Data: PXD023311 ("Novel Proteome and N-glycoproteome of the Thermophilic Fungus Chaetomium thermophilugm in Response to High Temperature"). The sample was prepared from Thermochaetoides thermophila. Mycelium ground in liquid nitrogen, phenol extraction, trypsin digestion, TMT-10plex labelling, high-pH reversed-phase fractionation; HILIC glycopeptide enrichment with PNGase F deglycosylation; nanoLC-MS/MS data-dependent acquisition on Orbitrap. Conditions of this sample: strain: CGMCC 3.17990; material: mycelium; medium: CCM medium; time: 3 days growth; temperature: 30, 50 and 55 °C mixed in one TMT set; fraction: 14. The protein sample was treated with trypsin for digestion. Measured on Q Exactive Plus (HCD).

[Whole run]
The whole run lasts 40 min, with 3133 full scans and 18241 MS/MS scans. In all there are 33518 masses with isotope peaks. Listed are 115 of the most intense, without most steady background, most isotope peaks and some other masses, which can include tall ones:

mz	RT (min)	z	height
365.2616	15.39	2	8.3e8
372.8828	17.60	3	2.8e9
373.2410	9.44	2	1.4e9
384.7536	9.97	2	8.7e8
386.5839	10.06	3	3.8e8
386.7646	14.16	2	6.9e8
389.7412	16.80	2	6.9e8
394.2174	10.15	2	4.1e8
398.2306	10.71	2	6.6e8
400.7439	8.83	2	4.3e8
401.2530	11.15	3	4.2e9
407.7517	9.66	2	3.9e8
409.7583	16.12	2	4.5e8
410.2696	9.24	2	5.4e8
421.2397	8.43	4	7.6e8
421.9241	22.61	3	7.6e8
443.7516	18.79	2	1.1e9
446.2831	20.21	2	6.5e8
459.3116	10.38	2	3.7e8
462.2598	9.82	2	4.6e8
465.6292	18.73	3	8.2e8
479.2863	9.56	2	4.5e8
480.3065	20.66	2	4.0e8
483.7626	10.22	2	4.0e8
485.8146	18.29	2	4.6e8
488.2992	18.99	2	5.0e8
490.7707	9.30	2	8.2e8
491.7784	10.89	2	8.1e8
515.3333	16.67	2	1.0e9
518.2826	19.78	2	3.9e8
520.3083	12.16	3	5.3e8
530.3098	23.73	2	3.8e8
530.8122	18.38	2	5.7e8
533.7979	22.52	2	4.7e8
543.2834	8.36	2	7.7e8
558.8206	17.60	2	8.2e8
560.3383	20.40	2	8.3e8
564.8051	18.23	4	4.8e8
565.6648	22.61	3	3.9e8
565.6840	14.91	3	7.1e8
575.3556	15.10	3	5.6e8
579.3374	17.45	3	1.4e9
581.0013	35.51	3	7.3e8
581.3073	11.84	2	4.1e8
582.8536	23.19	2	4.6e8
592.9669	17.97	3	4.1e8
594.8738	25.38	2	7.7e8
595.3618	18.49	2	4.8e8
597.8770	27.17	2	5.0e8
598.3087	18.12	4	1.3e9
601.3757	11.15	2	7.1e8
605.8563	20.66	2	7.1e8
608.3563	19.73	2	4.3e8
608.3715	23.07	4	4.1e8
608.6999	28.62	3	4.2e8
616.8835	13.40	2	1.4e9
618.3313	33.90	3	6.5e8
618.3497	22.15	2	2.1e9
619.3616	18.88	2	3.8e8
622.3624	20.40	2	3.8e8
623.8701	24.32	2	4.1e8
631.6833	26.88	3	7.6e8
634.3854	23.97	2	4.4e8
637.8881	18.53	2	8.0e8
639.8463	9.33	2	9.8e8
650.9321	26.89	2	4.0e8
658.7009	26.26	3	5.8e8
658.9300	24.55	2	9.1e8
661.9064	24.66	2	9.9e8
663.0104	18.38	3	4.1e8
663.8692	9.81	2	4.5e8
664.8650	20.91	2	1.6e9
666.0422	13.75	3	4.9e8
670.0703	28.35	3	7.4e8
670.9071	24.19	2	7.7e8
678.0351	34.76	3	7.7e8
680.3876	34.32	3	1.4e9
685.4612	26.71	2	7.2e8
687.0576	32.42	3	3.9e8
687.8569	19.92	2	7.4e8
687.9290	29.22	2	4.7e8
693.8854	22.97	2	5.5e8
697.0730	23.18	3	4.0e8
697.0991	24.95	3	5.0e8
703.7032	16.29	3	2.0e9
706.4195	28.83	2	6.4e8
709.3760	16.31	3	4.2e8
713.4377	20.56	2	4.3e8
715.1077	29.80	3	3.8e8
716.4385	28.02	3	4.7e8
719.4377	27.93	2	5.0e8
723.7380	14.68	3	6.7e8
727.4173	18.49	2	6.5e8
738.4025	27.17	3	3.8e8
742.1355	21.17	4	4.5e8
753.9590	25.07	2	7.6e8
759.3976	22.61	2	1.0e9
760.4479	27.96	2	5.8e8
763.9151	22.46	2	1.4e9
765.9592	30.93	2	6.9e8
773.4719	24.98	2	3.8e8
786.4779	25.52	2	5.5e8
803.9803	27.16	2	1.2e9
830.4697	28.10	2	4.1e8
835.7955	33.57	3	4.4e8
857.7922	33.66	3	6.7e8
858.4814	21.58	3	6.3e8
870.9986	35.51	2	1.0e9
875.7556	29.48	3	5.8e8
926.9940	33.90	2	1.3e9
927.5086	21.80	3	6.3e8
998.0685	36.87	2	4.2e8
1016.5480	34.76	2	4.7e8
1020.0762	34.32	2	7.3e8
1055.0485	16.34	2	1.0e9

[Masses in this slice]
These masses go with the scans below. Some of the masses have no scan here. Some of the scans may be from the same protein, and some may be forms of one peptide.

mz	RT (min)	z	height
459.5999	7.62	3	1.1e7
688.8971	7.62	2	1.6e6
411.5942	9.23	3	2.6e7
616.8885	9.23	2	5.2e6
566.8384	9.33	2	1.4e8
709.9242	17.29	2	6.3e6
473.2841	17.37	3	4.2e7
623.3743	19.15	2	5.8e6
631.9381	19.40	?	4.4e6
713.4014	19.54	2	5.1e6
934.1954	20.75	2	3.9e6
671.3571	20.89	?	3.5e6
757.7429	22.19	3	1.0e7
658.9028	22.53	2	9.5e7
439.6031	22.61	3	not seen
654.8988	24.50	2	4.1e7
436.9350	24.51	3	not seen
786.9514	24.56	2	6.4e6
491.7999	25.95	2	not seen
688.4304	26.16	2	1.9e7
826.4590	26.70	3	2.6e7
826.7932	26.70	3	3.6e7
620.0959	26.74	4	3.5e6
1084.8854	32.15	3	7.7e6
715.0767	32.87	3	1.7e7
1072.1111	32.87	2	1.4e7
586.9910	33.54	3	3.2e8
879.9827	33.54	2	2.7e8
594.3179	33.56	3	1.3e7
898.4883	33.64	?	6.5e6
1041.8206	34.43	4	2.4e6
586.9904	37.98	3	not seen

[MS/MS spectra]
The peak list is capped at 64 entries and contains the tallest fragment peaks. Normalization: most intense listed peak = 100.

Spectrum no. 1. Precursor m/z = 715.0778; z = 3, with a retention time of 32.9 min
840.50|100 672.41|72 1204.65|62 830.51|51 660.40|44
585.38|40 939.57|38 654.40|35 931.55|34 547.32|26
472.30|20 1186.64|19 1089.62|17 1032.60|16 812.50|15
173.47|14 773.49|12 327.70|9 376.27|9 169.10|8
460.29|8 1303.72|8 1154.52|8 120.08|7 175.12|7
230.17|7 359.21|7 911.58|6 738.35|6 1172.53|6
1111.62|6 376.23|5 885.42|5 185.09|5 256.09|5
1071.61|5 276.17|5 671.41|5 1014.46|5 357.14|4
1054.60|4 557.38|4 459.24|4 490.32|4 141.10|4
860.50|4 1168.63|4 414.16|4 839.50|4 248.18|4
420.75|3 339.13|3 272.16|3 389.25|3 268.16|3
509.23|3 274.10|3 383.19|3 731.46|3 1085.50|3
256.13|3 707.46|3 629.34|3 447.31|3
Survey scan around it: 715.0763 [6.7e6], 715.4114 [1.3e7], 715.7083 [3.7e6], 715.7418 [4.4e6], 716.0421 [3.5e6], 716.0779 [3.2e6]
Top hit: (tmt)-ELISPAVN(deam)GTTGILSAITR
Confidence: 0.99
Matched peaks:
840.50  b6
672.41  b4
1204.65  y12
830.51  y8
660.40  y6
585.38  b3
939.57  b7
654.40  b4-18
931.55  y9
547.32  y5
472.30  b2
1186.64  y12-18
1089.62  y11
1032.60  y10
812.50  y8-18
773.49  y7
169.10  internal PA
460.29  y4
1303.72  y13
175.12  y1
230.17  tag ion
359.21  b1
911.58  a7
1111.62  b9
185.09  internal SP
256.09  internal N(deam)GT-18
1071.61  y11-18
276.17  y2
1054.60  b8
557.38  a3
141.10  internal PA-28
272.16  internal TGI
389.25  y3
268.16  internal PAV
274.10  internal N(deam)GT
383.19  internal PAVN(deam)
256.13  internal SPA

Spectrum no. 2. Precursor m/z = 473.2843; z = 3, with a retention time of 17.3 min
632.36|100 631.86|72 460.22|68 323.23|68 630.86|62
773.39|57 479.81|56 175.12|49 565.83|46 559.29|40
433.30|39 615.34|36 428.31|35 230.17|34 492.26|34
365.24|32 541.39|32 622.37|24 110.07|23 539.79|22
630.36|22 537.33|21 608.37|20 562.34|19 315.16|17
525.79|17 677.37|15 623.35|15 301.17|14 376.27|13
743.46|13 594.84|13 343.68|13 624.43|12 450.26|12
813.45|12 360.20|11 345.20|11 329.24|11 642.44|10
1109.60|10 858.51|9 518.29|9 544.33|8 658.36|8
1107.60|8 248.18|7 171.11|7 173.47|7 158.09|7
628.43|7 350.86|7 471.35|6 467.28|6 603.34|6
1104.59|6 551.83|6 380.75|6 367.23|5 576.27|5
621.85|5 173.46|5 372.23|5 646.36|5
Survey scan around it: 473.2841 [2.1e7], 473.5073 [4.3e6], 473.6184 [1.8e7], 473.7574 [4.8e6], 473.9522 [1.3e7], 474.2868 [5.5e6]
Top hit: (tmt)-DDVVDK(tmt)LR
Confidence: 0.99
Matched peaks:
460.22  b2
323.23  y3(2+)
773.39  b5
479.81  y6(2+)
175.12  y1
565.83  b6(2+)
559.29  b3
230.17  tag ion
622.37  b7(2+)
630.36  a4
537.33  y7(2+)
743.46  y4-17
345.20  b1
658.36  b4
158.09  y1-17
628.43  y3-17
467.28  p-18(3+)
380.75  y4(2+)
372.23  y4-17(2+)

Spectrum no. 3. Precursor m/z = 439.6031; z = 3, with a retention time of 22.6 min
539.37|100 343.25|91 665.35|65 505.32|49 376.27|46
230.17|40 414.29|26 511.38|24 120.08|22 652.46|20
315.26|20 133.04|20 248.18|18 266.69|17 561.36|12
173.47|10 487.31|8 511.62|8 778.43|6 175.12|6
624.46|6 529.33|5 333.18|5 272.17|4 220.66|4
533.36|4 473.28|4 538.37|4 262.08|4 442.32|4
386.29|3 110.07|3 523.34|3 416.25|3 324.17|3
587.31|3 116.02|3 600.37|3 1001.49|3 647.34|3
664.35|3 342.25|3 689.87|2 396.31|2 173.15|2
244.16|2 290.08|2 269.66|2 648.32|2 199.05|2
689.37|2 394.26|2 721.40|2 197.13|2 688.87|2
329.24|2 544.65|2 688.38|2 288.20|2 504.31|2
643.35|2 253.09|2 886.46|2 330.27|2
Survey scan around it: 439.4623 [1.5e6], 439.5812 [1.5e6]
Top hit: (tmt)-IPVIC(cam)EK(tmt)
Confidence: 0.95
Matched peaks:
539.37  b3
343.25  b1
665.35  y3
505.32  y2
376.27  y1
230.17  tag ion
511.38  a3
652.46  b4
315.26  a1
133.04  imm. C(cam)
487.31  y2-18
778.43  y4
624.46  a4
333.18  y3(2+)
262.08  internal C(cam)E-28
324.17  y3-18(2+)
647.34  y3-18
244.16  y2-18(2+)
290.08  internal C(cam)E
648.32  y3-17
197.13  internal PV

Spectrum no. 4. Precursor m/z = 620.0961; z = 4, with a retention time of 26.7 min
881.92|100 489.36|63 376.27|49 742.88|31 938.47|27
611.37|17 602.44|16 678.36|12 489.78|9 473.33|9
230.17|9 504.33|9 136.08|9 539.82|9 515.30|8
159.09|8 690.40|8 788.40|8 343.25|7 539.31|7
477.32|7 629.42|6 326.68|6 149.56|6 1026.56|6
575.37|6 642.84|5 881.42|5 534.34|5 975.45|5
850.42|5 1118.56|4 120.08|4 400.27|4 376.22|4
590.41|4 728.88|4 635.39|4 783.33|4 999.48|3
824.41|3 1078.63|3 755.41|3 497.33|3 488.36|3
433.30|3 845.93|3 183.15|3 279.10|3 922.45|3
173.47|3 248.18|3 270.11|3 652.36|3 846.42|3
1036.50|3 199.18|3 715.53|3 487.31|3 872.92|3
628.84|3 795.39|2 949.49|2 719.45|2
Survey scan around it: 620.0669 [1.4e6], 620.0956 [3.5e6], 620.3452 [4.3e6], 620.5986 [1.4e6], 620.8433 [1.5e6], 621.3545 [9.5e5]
Top hit: (tmt)-AVDASN(deam)GRPSVAEYDLILK(tmt)
Confidence: 0.95
Matched peaks:
881.92  b15(2+)
489.36  y2
376.27  y1
742.88  b13(2+)
938.47  b16(2+)
602.44  y3
678.36  b12(2+)
230.17  tag ion
136.08  imm. Y
515.30  b3
690.40  y10(2+)
788.40  b6
642.84  b11(2+)
400.27  b2
824.41  b14(2+)
279.10  internal YD
715.53  y4
487.31  a3
872.92  b15-18(2+)

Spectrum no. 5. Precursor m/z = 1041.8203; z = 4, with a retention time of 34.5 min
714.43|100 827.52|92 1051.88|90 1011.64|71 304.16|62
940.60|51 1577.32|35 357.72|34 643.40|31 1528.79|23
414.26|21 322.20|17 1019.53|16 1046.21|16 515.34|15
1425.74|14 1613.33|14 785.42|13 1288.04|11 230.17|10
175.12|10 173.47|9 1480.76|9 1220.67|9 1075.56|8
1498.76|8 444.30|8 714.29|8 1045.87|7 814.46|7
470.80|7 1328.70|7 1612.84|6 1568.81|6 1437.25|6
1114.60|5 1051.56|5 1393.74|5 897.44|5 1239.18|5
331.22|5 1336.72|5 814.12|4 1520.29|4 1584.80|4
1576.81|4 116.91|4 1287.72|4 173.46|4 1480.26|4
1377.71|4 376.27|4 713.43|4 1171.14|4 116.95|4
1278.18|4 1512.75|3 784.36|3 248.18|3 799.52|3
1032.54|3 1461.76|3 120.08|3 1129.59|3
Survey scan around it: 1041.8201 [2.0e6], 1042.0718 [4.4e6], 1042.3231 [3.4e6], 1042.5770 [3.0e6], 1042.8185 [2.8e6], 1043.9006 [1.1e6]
Top hit: (tmt)-TLAQALLAPPSSETDVIK(tmt)WDK(tmt)WEIFFADER
Confidence: 0.99
Matched peaks:
714.43  b5
827.52  b6
1051.88  y22(3+)
1011.64  b8
304.16  y2
940.60  b7
1577.32  y22(2+)
643.40  b4
1528.79  y21(2+)
1019.53  y21(3+)
515.34  b3
1613.33  y23(2+) iso1
785.42  y10(2+)
230.17  tag ion
175.12  y1
1480.76  y20(2+) iso1
1220.67  y15(2+)
1075.56  y23(3+)
444.30  b2
814.46  y15(3+) iso1
1328.70  y17(2+)
1612.84  y23(2+)
1568.81  y22-17(2+)
1114.60  y13(2+)
897.44  y7
331.22  b1
814.12  y15(3+)
1520.29  y21-17(2+)
1287.72  b28(3+)
1480.26  y20(2+)
1171.14  y14(2+)
1278.18  y16(2+)
784.36  y6
799.52  a6
120.08  imm. F

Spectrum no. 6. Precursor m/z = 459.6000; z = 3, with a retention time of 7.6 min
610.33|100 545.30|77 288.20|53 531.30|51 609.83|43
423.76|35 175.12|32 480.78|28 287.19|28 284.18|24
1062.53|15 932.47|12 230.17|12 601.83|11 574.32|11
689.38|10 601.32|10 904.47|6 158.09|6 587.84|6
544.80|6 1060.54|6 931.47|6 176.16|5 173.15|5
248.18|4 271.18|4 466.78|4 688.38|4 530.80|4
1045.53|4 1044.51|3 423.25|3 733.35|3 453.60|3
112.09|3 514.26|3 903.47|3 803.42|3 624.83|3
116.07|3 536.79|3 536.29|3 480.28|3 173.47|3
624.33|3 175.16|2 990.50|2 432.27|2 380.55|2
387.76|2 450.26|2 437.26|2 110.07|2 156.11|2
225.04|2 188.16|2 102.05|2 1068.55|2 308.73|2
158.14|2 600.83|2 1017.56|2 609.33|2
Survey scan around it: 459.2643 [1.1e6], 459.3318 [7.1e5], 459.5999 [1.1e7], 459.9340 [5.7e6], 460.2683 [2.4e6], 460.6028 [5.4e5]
Top hit: (tmt)-GK(tmt)SDNEIR
Confidence: 0.99
Matched peaks:
545.30  b6(2+)
288.20  y2
423.76  b4(2+)
175.12  y1
480.78  b5(2+)
287.19  b1
230.17  tag ion
158.09  y1-17
271.18  y2-17
733.35  y6
453.60  p-18(3+)
112.09  imm. R-17
514.26  y4-17
536.79  b6-17(2+)
536.29  b6-18(2+)
102.05  imm. E

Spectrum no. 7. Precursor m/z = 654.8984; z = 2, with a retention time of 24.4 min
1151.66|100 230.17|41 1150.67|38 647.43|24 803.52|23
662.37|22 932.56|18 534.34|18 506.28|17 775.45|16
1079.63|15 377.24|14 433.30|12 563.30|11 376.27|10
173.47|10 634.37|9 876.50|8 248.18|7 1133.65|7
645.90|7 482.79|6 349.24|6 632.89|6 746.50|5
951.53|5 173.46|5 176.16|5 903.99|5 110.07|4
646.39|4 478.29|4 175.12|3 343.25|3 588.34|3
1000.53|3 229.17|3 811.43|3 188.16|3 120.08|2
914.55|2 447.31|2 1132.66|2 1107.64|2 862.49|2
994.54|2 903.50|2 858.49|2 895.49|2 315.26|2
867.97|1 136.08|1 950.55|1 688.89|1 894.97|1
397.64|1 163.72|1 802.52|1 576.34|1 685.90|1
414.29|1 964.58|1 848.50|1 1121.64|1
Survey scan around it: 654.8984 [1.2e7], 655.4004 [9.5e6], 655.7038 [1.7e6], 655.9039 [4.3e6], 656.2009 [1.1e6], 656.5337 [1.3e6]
Top hit: (tmt)-FEGVLTGK(tmt)
Confidence: 0.99
Matched peaks:
230.17  tag ion
647.43  y4
803.52  y6
662.37  b4
932.56  y7
534.34  y3
506.28  b2
775.45  b5
377.24  b1
433.30  y2
563.30  b3
376.27  y1
634.37  a4
876.50  b6
645.90  p-18(2+)
349.24  a1
746.50  y5
646.39  p-17(2+)
478.29  a2
120.08  imm. F
914.55  y7-18
858.49  b6-18
848.50  a6

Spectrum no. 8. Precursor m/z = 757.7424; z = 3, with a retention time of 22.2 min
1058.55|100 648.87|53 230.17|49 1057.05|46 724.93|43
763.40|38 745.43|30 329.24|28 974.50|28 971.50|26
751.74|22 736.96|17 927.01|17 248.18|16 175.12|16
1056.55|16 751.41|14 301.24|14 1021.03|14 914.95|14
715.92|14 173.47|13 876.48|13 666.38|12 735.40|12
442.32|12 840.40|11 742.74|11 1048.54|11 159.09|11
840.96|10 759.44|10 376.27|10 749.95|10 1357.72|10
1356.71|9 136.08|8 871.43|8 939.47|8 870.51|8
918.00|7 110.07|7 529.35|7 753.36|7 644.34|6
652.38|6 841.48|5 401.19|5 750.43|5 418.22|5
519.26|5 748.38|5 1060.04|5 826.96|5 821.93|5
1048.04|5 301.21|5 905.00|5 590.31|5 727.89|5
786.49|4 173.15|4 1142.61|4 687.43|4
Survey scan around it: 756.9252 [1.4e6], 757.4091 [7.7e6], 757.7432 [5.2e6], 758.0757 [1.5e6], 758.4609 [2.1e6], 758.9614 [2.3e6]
Top hit: (tmt)-VLSTDNDK(tmt)VSYATWGR picked at isotope +1
Confidence: 0.99
Matched peaks:
648.87  y9(2+)
230.17  tag ion
763.40  y11(2+)
745.43  b5
329.24  b1
974.50  b7
971.50  y15(2+)
751.74  p-17(3+)
927.01  b13(2+)
175.12  y1
751.41  p-18(3+)
301.24  a1
914.95  y14(2+)
715.92  b9(2+)
876.48  b12(2+)
666.38  b8(2+)
442.32  b2
840.40  y7
1048.54  b15(2+)
159.09  imm. W
840.96  b11(2+)
759.44  b10(2+)
136.08  imm. Y
871.43  y13(2+)
939.47  y8
918.00  b13-18(2+)
529.35  b3
753.36  y6
401.19  y3-17
750.43  b10-18(2+)
418.22  y3
519.26  y4
590.31  y5

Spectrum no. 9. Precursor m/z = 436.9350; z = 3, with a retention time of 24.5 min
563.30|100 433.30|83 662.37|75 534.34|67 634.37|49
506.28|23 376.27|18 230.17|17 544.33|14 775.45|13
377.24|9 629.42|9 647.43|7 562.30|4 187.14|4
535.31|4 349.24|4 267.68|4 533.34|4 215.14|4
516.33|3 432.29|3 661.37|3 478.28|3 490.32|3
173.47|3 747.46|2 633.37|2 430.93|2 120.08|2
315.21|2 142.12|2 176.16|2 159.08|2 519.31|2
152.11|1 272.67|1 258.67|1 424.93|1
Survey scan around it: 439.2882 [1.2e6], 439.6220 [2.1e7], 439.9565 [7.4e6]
Same neutral mass as scan 7, at another charge and at about the same time. Recurring here: that scan's b2, b3, b4, b5, y1, y2, y3 and y4.
Top hit: (tmt)-FEGVLTGK(tmt)
Confidence: 0.99
Matched peaks:
563.30  b3
433.30  y2
662.37  b4
534.34  y3
634.37  a4
506.28  b2
376.27  y1
230.17  tag ion
775.45  b5
377.24  b1
629.42  y4-18
647.43  y4
187.14  internal LT-28
535.31  a3
349.24  a1
267.68  y3(2+)
215.14  internal LT
516.33  y3-18
478.28  a2
747.46  a5
430.93  p-18(3+)
120.08  imm. F
315.21  y4-18(2+)
159.08  internal TG
258.67  y3-18(2+)

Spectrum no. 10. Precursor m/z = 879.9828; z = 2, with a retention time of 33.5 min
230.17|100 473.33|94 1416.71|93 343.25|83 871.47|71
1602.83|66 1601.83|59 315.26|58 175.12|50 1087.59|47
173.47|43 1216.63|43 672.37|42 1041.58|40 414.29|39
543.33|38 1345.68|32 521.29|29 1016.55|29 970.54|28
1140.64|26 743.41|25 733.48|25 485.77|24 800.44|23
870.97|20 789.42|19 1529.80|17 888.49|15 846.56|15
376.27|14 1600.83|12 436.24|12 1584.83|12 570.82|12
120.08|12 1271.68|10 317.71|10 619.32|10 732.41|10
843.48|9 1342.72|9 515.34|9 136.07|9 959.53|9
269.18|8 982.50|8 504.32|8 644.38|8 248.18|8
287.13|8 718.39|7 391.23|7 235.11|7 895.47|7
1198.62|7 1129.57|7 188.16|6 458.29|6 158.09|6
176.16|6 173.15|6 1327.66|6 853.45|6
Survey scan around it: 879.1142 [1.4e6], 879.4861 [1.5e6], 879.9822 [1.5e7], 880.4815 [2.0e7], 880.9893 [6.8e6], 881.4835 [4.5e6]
Top hit: (tmt)-IAEEAGAVAVMALER
Confidence: 0.99
Matched peaks:
230.17  tag ion
1416.71  y14
343.25  b1
871.47  b7
315.26  a1
175.12  y1
1087.59  y11
1216.63  y12
672.37  b4
1041.58  b9
414.29  b2
543.33  b3
1345.68  y13
1016.55  y10
970.54  b8
1140.64  b10
743.41  b5
800.44  b6
870.97  p-18(2+)
789.42  y7
888.49  y8
436.24  y8-17(2+)
1271.68  b11
619.32  y5
843.48  a7
1342.72  b12
515.34  a3
959.53  y9
644.38  a4
287.13  y2-17
718.39  y6
1198.62  y12-18
158.09  y1-17
1327.66  y13-18

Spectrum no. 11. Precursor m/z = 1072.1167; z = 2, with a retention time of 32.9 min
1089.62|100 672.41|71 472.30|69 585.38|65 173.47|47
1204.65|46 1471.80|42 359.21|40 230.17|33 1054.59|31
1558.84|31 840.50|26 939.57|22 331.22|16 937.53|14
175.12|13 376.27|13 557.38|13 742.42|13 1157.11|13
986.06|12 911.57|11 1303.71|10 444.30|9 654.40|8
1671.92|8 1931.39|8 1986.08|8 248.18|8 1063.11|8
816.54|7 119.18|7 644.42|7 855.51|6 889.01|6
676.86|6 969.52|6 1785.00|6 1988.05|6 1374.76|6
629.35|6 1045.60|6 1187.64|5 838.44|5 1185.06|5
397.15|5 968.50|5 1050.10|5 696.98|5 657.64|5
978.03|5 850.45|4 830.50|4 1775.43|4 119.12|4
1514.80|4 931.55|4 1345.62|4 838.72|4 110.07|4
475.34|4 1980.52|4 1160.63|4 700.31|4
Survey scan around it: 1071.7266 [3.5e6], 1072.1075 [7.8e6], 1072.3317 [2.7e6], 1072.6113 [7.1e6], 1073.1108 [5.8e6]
Same neutral mass as scan 1, at another charge and at about the same time. Shared peaks include that scan's b7, b8, y1, y8, y9, y11, y12 and y13.
Top hit: (tmt)-ELISPAVN(deam)GTTGILSAITR
Confidence: 0.90
Matched peaks:
1089.62  y11
672.41  b4
472.30  b2
585.38  b3
1204.65  y12
1471.80  y15
359.21  b1
230.17  tag ion
1054.59  b8
1558.84  y16
840.50  b6
939.57  b7
331.22  a1
175.12  y1
557.38  a3
911.57  a7
1303.71  y13
444.30  a2
654.40  b4-18
1671.92  y17
1063.11  p-18(2+)
644.42  a4
1785.00  y18
1374.76  y14
830.50  y8
931.55  y9

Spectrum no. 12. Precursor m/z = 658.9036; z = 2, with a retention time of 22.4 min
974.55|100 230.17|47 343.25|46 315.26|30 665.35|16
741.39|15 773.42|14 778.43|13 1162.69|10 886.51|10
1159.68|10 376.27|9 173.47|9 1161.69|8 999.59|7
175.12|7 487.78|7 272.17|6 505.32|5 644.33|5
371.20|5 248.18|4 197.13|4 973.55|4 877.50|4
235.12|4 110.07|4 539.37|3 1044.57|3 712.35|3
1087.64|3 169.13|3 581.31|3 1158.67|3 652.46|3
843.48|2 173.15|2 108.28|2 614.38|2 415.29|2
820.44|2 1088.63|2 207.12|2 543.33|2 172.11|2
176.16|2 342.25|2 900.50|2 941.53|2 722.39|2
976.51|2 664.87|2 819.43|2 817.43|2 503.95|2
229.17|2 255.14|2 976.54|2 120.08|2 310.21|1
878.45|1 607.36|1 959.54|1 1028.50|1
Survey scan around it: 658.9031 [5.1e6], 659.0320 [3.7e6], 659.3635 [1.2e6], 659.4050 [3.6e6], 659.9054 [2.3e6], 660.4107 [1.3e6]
The same neutral mass as scan 3, at another charge and at about the same time. Shared peaks include scan 3's b1, b3, b4, y1, y2, y3 and y4.
Top hit: (tmt)-IPVIC(cam)EK(tmt)
Confidence: 0.99
Matched peaks:
974.55  y6
230.17  tag ion
343.25  b1
315.26  a1
665.35  y3
778.43  y4
376.27  y1
487.78  y6(2+)
505.32  y2
197.13  internal PV
877.50  y5
539.37  b3
169.13  internal PV-28
652.46  b4
941.53  b6
310.21  internal PVI
Apparently also in the isolation window: (tmt)-ELATEILPHPPTGVDR/3 at m/z 658.70, with y1 175.12, b3 543.33, y6 644.33, y7 741.39, b5 773.42, y8 878.45, b6 886.51, b7 999.59

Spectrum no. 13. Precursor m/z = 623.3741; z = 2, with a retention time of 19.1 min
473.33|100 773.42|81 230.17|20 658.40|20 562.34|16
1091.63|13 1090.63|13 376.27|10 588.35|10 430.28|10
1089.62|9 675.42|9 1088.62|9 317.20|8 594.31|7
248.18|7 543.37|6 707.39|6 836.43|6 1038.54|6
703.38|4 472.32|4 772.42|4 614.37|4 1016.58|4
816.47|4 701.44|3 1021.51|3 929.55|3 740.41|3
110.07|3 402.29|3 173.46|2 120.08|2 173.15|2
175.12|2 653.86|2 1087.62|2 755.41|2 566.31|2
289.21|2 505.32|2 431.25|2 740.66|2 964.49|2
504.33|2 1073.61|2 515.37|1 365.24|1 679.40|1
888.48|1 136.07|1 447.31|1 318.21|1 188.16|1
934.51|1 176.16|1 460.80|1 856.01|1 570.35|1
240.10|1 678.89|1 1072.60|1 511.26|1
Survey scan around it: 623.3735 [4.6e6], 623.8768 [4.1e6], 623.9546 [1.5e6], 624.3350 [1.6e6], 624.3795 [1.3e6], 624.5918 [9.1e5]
Top hit: (tmt)-SLLDDPK(tmt)
Confidence: 0.99
Matched peaks:
473.33  y2
773.42  b5
230.17  tag ion
658.40  b4
376.27  y1
588.35  y3
430.28  b2
317.20  b1
543.37  b3
703.38  y4
614.37  p-18(2+)
816.47  y5
929.55  y6
402.29  a2
755.41  b5-18
289.21  a1
515.37  a3
570.35  y3-18

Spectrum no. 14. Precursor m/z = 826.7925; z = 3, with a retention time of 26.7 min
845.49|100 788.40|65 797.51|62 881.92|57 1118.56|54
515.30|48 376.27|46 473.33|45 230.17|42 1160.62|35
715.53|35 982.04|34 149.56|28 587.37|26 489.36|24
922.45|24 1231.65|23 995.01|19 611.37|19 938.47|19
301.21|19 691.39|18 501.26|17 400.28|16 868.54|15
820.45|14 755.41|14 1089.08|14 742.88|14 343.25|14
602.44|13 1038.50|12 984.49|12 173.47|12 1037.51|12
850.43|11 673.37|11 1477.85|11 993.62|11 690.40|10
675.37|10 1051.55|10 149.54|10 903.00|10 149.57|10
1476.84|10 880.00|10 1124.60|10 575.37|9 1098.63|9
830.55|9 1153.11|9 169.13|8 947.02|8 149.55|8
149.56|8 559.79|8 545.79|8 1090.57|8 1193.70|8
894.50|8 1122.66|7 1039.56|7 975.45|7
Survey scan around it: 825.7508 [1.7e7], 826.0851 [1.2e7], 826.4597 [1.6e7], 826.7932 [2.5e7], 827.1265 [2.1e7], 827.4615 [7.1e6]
Top hit: (tmt)-AVDASN(deam)GRPSVAEYDLILK(tmt) picked at isotope +1
Confidence: 0.90
Matched peaks:
845.49  y13(2+)
788.40  b6
881.92  b15(2+)
515.30  b3
376.27  y1
230.17  tag ion
715.53  y4
982.04  y16(2+)
489.36  y2
995.01  b17(2+)
938.47  b16(2+)
301.21  b1
501.26  b8(2+)
400.28  b2
820.45  p-18(3+)
1089.08  y18(2+)
742.88  b13(2+)
602.44  y3
984.49  b8-17
673.37  b5
1477.85  y11 iso1
993.62  y6
690.40  y10(2+)
1051.55  b18(2+)
903.00  y14(2+)
1476.84  y11
830.55  y5
1193.70  y8
1122.66  y7

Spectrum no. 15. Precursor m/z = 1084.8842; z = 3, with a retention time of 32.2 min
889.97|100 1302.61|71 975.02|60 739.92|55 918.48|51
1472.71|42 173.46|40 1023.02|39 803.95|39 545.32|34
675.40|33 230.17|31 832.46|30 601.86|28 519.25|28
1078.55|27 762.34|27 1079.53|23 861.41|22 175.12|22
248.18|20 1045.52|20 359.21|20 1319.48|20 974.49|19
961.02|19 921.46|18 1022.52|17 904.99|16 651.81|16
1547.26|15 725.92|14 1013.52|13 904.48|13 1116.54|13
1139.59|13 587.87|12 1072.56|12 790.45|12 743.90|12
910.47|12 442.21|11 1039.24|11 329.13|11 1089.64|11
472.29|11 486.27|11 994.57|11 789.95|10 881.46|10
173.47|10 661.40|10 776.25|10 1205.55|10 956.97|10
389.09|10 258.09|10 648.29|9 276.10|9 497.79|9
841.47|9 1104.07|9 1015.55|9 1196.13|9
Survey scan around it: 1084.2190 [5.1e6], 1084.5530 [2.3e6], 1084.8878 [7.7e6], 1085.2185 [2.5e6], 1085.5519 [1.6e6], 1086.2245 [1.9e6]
Top hit: (tmt)-EIMK(tmt)EIFEQGN(deam)GLPC(cam)ALVNEGTGER picked at isotope +2
Confidence: 0.90
Matched peaks:
889.97  b11(2+)
1302.61  y12
975.02  b13(2+)
739.92  b8(2+)
918.48  b12(2+)
1472.71  y14
803.95  b9(2+)
545.32  b5(2+)
675.40  b7(2+)
230.17  tag ion
832.46  b10(2+)
601.86  b6(2+)
519.25  y5
1078.55  p-17(3+)
762.34  y7
861.41  y8
175.12  y1
1045.52  y10
359.21  b1
974.49  y9
651.81  y12(2+)
442.21  internal LPC(cam)A
329.13  internal PC(cam)A
1089.64  b5
472.29  b2
881.46  b11-17(2+)
1205.55  y11
258.09  internal PC(cam)
648.29  y6

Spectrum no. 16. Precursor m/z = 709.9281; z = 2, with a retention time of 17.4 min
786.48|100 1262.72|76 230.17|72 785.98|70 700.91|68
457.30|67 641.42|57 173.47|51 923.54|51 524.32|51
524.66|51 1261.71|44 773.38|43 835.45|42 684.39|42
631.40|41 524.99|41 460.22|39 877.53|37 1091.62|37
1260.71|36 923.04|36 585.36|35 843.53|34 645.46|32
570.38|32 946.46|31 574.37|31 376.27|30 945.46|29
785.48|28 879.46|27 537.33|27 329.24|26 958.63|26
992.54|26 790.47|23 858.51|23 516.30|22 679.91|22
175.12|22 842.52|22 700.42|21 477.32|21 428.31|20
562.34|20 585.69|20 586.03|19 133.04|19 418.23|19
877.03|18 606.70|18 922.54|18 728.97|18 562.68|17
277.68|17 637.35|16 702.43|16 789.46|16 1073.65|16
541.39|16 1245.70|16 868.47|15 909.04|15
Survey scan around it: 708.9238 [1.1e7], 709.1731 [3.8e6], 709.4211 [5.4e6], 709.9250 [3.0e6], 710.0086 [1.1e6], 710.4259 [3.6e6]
Top hit: (tmt)-DDVVDK(tmt)LR picked at isotope +1
Confidence: 0.40
Matched peaks:
230.17  tag ion
700.91  p-17(2+)
773.38  b5
460.22  b2
843.53  y5-17 iso1
645.46  y3
537.33  y7(2+)
958.63  y6
175.12  y1
842.52  y5-17
700.42  p-18(2+)
1073.65  y7

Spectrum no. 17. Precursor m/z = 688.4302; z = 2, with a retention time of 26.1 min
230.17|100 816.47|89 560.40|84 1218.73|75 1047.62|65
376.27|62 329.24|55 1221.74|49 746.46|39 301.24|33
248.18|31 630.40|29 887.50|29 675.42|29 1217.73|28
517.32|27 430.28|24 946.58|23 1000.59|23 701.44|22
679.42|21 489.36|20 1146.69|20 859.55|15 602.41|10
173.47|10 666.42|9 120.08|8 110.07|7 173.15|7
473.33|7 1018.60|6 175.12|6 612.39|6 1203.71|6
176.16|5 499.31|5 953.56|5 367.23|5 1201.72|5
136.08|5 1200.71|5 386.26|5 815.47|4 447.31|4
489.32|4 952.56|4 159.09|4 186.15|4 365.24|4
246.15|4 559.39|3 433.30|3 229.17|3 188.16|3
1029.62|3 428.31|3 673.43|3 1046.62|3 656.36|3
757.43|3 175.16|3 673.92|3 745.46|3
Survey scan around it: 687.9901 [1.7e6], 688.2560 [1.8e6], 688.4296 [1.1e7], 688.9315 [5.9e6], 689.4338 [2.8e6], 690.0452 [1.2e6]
Top hit: (tmt)-VTSLADALK(tmt)
Confidence: 0.99
Matched peaks:
230.17  tag ion
816.47  b6
560.40  y3
1047.62  y8
376.27  y1
329.24  b1
746.46  y5
301.24  a1
630.40  b4
887.50  b7
675.42  y4
517.32  b3
430.28  b2
946.58  y7
1000.59  b8
701.44  b5
679.42  p-18(2+)
489.36  y2
859.55  y6
602.41  a4
612.39  b4-18
499.31  b3-18
489.32  a3
1029.62  y8-18

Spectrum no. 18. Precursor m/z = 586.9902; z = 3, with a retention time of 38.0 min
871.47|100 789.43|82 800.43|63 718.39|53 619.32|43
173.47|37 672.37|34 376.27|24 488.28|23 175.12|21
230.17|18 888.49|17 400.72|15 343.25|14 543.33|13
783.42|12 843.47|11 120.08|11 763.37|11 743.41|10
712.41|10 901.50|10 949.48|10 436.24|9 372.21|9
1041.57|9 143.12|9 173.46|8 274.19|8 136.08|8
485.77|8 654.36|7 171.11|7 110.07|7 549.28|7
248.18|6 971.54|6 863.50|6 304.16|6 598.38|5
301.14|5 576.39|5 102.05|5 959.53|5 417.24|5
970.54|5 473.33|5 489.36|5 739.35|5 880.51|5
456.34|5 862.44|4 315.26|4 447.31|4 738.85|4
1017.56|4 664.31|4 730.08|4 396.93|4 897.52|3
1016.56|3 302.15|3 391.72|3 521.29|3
Same neutral mass as scan 10, in a different charge state, but 5 min later. Shared peaks include scan 10's b9, y1, y5, y6, y7, y8, y9 and y10.
Top hit: (tmt)-IAEEAGAVAVMALER
Confidence: 0.99
Matched peaks:
871.47  b7
789.43  y7
800.43  b6
718.39  y6
619.32  y5
672.37  b4
488.28  y4
175.12  y1
230.17  tag ion
888.49  y8
343.25  b1
543.33  b3
843.47  a7
743.41  b5
436.24  y8-17(2+)
1041.57  b9
143.12  internal AV-28
654.36  b4-18
171.11  internal AV
304.16  y2
102.05  imm. E
959.53  y9
417.24  y3
970.54  b8
315.26  a1
1017.56  y10 iso1
1016.56  y10
302.15  internal AVM

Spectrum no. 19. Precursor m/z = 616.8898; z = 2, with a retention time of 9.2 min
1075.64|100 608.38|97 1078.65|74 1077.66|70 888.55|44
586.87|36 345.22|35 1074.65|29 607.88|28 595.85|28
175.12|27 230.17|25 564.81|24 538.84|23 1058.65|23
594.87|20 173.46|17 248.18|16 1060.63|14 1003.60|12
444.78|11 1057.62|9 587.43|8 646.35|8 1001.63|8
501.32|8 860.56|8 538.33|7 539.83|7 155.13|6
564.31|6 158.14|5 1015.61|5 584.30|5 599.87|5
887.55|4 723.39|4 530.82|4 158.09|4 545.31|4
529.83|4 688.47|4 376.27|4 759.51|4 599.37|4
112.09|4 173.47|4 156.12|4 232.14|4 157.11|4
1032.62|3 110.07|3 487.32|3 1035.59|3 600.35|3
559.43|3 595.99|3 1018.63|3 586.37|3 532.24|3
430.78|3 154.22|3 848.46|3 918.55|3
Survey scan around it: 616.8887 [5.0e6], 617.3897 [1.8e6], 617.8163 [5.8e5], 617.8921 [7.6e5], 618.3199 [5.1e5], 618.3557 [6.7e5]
Top hit: (tmt)-K(tmt)TAELGR
Confidence: 0.99
Matched peaks:
608.38  p-17(2+)
888.55  b4
345.22  y3
607.88  p-18(2+)
175.12  y1
230.17  tag ion
1058.65  b6
444.78  b4(2+)
587.43  b1
646.35  y6
1001.63  b5
501.32  b5(2+)
860.56  a4
158.09  y1-17
545.31  y5
529.83  b6(2+)
688.47  b2
759.51  b3
112.09  imm. R-17
232.14  y2
157.11  y1-18
559.43  a1

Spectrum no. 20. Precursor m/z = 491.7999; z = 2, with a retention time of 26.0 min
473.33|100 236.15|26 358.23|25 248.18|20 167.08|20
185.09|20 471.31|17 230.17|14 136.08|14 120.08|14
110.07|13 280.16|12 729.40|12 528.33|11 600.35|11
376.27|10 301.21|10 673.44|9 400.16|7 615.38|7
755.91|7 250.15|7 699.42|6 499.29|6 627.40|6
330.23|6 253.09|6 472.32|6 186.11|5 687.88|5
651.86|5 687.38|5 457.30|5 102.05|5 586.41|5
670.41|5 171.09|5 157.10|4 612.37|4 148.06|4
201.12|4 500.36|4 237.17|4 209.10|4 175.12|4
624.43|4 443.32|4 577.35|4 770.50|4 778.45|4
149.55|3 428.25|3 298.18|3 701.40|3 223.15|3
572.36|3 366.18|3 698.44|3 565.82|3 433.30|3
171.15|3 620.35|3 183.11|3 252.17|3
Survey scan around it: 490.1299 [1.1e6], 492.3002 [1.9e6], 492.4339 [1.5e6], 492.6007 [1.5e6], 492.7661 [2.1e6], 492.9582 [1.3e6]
Top hit: unassigned

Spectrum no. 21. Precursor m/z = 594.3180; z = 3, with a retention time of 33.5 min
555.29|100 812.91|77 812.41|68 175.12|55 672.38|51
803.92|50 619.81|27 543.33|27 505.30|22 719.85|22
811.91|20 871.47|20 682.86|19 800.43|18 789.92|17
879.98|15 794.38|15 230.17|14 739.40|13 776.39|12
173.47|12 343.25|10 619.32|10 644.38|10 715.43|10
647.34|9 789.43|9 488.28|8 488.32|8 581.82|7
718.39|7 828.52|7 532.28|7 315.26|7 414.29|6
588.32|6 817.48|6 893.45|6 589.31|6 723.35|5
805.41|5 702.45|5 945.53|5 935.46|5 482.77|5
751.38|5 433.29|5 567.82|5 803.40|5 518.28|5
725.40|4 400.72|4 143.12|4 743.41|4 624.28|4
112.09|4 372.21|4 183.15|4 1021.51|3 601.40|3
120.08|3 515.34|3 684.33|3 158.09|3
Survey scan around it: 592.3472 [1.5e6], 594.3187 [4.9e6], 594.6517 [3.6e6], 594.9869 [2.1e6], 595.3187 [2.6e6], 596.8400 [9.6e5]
Top hit: no peptide assigned

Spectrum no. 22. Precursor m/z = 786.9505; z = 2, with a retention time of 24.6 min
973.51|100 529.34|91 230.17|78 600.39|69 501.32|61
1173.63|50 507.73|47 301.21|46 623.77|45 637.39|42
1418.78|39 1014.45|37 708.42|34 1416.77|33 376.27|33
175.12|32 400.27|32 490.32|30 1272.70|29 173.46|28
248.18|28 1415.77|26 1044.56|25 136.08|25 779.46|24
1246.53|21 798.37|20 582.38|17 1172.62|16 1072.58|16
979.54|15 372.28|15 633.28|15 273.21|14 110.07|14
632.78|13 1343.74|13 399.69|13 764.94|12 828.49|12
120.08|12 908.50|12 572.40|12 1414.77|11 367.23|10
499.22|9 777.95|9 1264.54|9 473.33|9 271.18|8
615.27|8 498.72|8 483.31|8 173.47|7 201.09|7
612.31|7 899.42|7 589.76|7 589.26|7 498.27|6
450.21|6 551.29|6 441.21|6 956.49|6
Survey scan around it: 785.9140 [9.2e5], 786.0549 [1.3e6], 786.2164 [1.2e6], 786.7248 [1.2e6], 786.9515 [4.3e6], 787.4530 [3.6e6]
Top hit: (tmt)-AVTVPMTDGAILR
Confidence: 0.99
Matched peaks:
973.51  y9
529.34  y5
230.17  tag ion
600.39  b4
501.32  b3
1173.63  y11
301.21  b1
175.12  y1
400.27  b2
1272.70  y12
1044.56  b8
582.38  b4-18
1172.62  b10
1072.58  y10
372.28  a2
273.21  a1
828.49  b6
572.40  a4
777.95  p-18(2+)
473.33  a3
271.18  y2-17
483.31  b3-18
956.49  y9-17
Apparently also in the isolation window: (tmt)-HMNADTDYSIAEAAFNK(tmt)/3 at m/z 786.06, with y1 376.27, y2 490.32, b2 498.27, b3 612.31, y3 637.39, y4 708.42, y5 779.46, b5 798.37, b6 899.42, y6 908.50, y7 979.54, b7 1014.45, b9 1264.54

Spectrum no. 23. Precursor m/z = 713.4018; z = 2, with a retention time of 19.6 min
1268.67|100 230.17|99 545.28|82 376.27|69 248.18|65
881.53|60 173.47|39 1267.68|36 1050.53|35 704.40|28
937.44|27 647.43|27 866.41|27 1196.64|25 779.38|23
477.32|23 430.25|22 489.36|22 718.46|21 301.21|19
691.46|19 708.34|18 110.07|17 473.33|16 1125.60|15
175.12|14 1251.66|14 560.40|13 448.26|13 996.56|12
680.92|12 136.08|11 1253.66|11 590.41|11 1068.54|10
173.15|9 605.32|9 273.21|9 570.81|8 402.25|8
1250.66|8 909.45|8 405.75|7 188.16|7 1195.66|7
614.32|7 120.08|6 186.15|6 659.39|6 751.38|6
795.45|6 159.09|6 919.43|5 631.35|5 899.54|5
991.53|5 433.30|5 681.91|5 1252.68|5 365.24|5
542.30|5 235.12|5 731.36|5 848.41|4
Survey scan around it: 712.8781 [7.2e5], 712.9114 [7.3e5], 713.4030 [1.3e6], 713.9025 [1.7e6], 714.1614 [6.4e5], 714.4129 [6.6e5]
Top hit: (tmt)-AEDYASALK(tmt)
Confidence: 0.99
Matched peaks:
230.17  tag ion
545.28  b3
376.27  y1
881.53  y6
1050.53  b8
704.40  p-18(2+)
937.44  b7
647.43  y4
866.41  b6
779.38  b5
430.25  b2
489.36  y2
718.46  y5
301.21  b1
708.34  b4
1125.60  y8
560.40  y3
996.56  y7
136.08  imm. Y
273.21  a1
402.25  a2
909.45  a7
751.38  a5
919.43  b7-18

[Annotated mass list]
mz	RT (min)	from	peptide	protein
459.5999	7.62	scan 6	(tmt)-GK(tmt)SDNEIR	Glutamate dehydrogenase (G0S7F6)
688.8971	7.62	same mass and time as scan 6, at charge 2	(tmt)-GK(tmt)SDNEIR	Glutamate dehydrogenase (G0S7F6)
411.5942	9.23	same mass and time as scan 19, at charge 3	(tmt)-K(tmt)TAELGR	pyridoxal 5'-phosphate synthase (glutamine hydrolyzing) (G0S7V9)
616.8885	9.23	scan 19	(tmt)-K(tmt)TAELGR	pyridoxal 5'-phosphate synthase (glutamine hydrolyzing) (G0S7V9)
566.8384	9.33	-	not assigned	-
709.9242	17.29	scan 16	(tmt)-DDVVDK(tmt)LR picked at isotope +1 (only a guess)	INT6, if the peptide is right
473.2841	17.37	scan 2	(tmt)-DDVVDK(tmt)LR	INT6
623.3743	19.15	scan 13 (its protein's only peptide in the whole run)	(tmt)-SLLDDPK(tmt)	Putative universal stress protein (G0SAI2) (rests on one peptide)
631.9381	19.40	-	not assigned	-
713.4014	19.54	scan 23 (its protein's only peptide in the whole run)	(tmt)-AEDYASALK(tmt)	Exopeptidase-like protein (G0SF10) (rests on one peptide)
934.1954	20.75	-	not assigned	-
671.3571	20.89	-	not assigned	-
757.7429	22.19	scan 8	(tmt)-VLSTDNDK(tmt)VSYATWGR picked at isotope +1	INT6
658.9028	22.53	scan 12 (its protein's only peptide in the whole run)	(tmt)-IPVIC(cam)EK(tmt)	Autophagy-related protein (G0RY09) (rests on one peptide)
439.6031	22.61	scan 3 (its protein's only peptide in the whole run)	(tmt)-IPVIC(cam)EK(tmt)	Autophagy-related protein (G0RY09) (rests on one peptide)
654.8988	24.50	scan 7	(tmt)-FEGVLTGK(tmt)	Glutamate dehydrogenase (G0S7F6)
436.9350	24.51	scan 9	(tmt)-FEGVLTGK(tmt)	Glutamate dehydrogenase (G0S7F6)
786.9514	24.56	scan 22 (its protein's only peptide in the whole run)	(tmt)-AVTVPMTDGAILR	DENN domain-containing protein (G0S048) (rests on one peptide)
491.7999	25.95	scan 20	not assigned	-
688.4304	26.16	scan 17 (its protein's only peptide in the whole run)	(tmt)-VTSLADALK(tmt)	Ribose-phosphate pyrophosphokinase 1 (G0S554) (rests on one peptide)
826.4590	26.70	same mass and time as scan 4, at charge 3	(tmt)-AVDASN(deam)GRPSVAEYDLILK(tmt)	INT6
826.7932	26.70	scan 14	(tmt)-AVDASN(deam)GRPSVAEYDLILK(tmt) picked at isotope +1	INT6
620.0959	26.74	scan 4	(tmt)-AVDASN(deam)GRPSVAEYDLILK(tmt)	INT6
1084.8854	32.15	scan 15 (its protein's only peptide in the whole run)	(tmt)-EIMK(tmt)EIFEQGN(deam)GLPC(cam)ALVNEGTGER picked at isotope +2	6-phosphogluconolactonase (G0S5Y8) (rests on one peptide)
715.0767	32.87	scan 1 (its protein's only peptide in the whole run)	(tmt)-ELISPAVN(deam)GTTGILSAITR	Cinnamyl-alcohol dehydrogenase-like protein (G0RZ36) (rests on one peptide)
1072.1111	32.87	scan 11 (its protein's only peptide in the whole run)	(tmt)-ELISPAVN(deam)GTTGILSAITR	Cinnamyl-alcohol dehydrogenase-like protein (G0RZ36) (rests on one peptide)
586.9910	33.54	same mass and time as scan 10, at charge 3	(tmt)-IAEEAGAVAVMALER	pyridoxal 5'-phosphate synthase (glutamine hydrolyzing) (G0S7V9)
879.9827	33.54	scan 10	(tmt)-IAEEAGAVAVMALER	pyridoxal 5'-phosphate synthase (glutamine hydrolyzing) (G0S7V9)
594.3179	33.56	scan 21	not assigned	-
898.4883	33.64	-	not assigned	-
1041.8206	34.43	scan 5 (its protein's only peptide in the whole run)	(tmt)-TLAQALLAPPSSETDVIK(tmt)WDK(tmt)WEIFFADER	6-phosphogluconolactonase (G0S5Y8) (rests on one peptide)
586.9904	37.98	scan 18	(tmt)-IAEEAGAVAVMALER	pyridoxal 5'-phosphate synthase (glutamine hydrolyzing) (G0S7V9)

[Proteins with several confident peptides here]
- Scans 2, 4, 8 and 14: 3 peptides of Eukaryotic translation initiation factor 3 subunit E (INT6, G0S383, Chaetomium thermophilum). These scans cover residues 2-20, 120-127 and 176-191 of its 446 residues. Scan 16 may belong here too.
- Scans 5 and 15: 2 peptides of 6-phosphogluconolactonase (CTHT_0025400, G0S5Y8, Chaetomium thermophilum). These scans cover residues 50-79 and 215-239 of its 261 residues.
- Scans 6, 7 and 9: 2 peptides of Glutamate dehydrogenase (CTHT_0027970, G0S7F6, Chaetomium thermophilum). These scans cover residues 123-130 and 176-183 of its 451 residues.
- Scans 10, 18 and 19: 2 peptides of pyridoxal 5'-phosphate synthase (glutamine hydrolyzing) (CTHT_0037170, G0S7V9, Chaetomium thermophilum). These scans cover residues 43-57 and 212-218 of its 312 residues.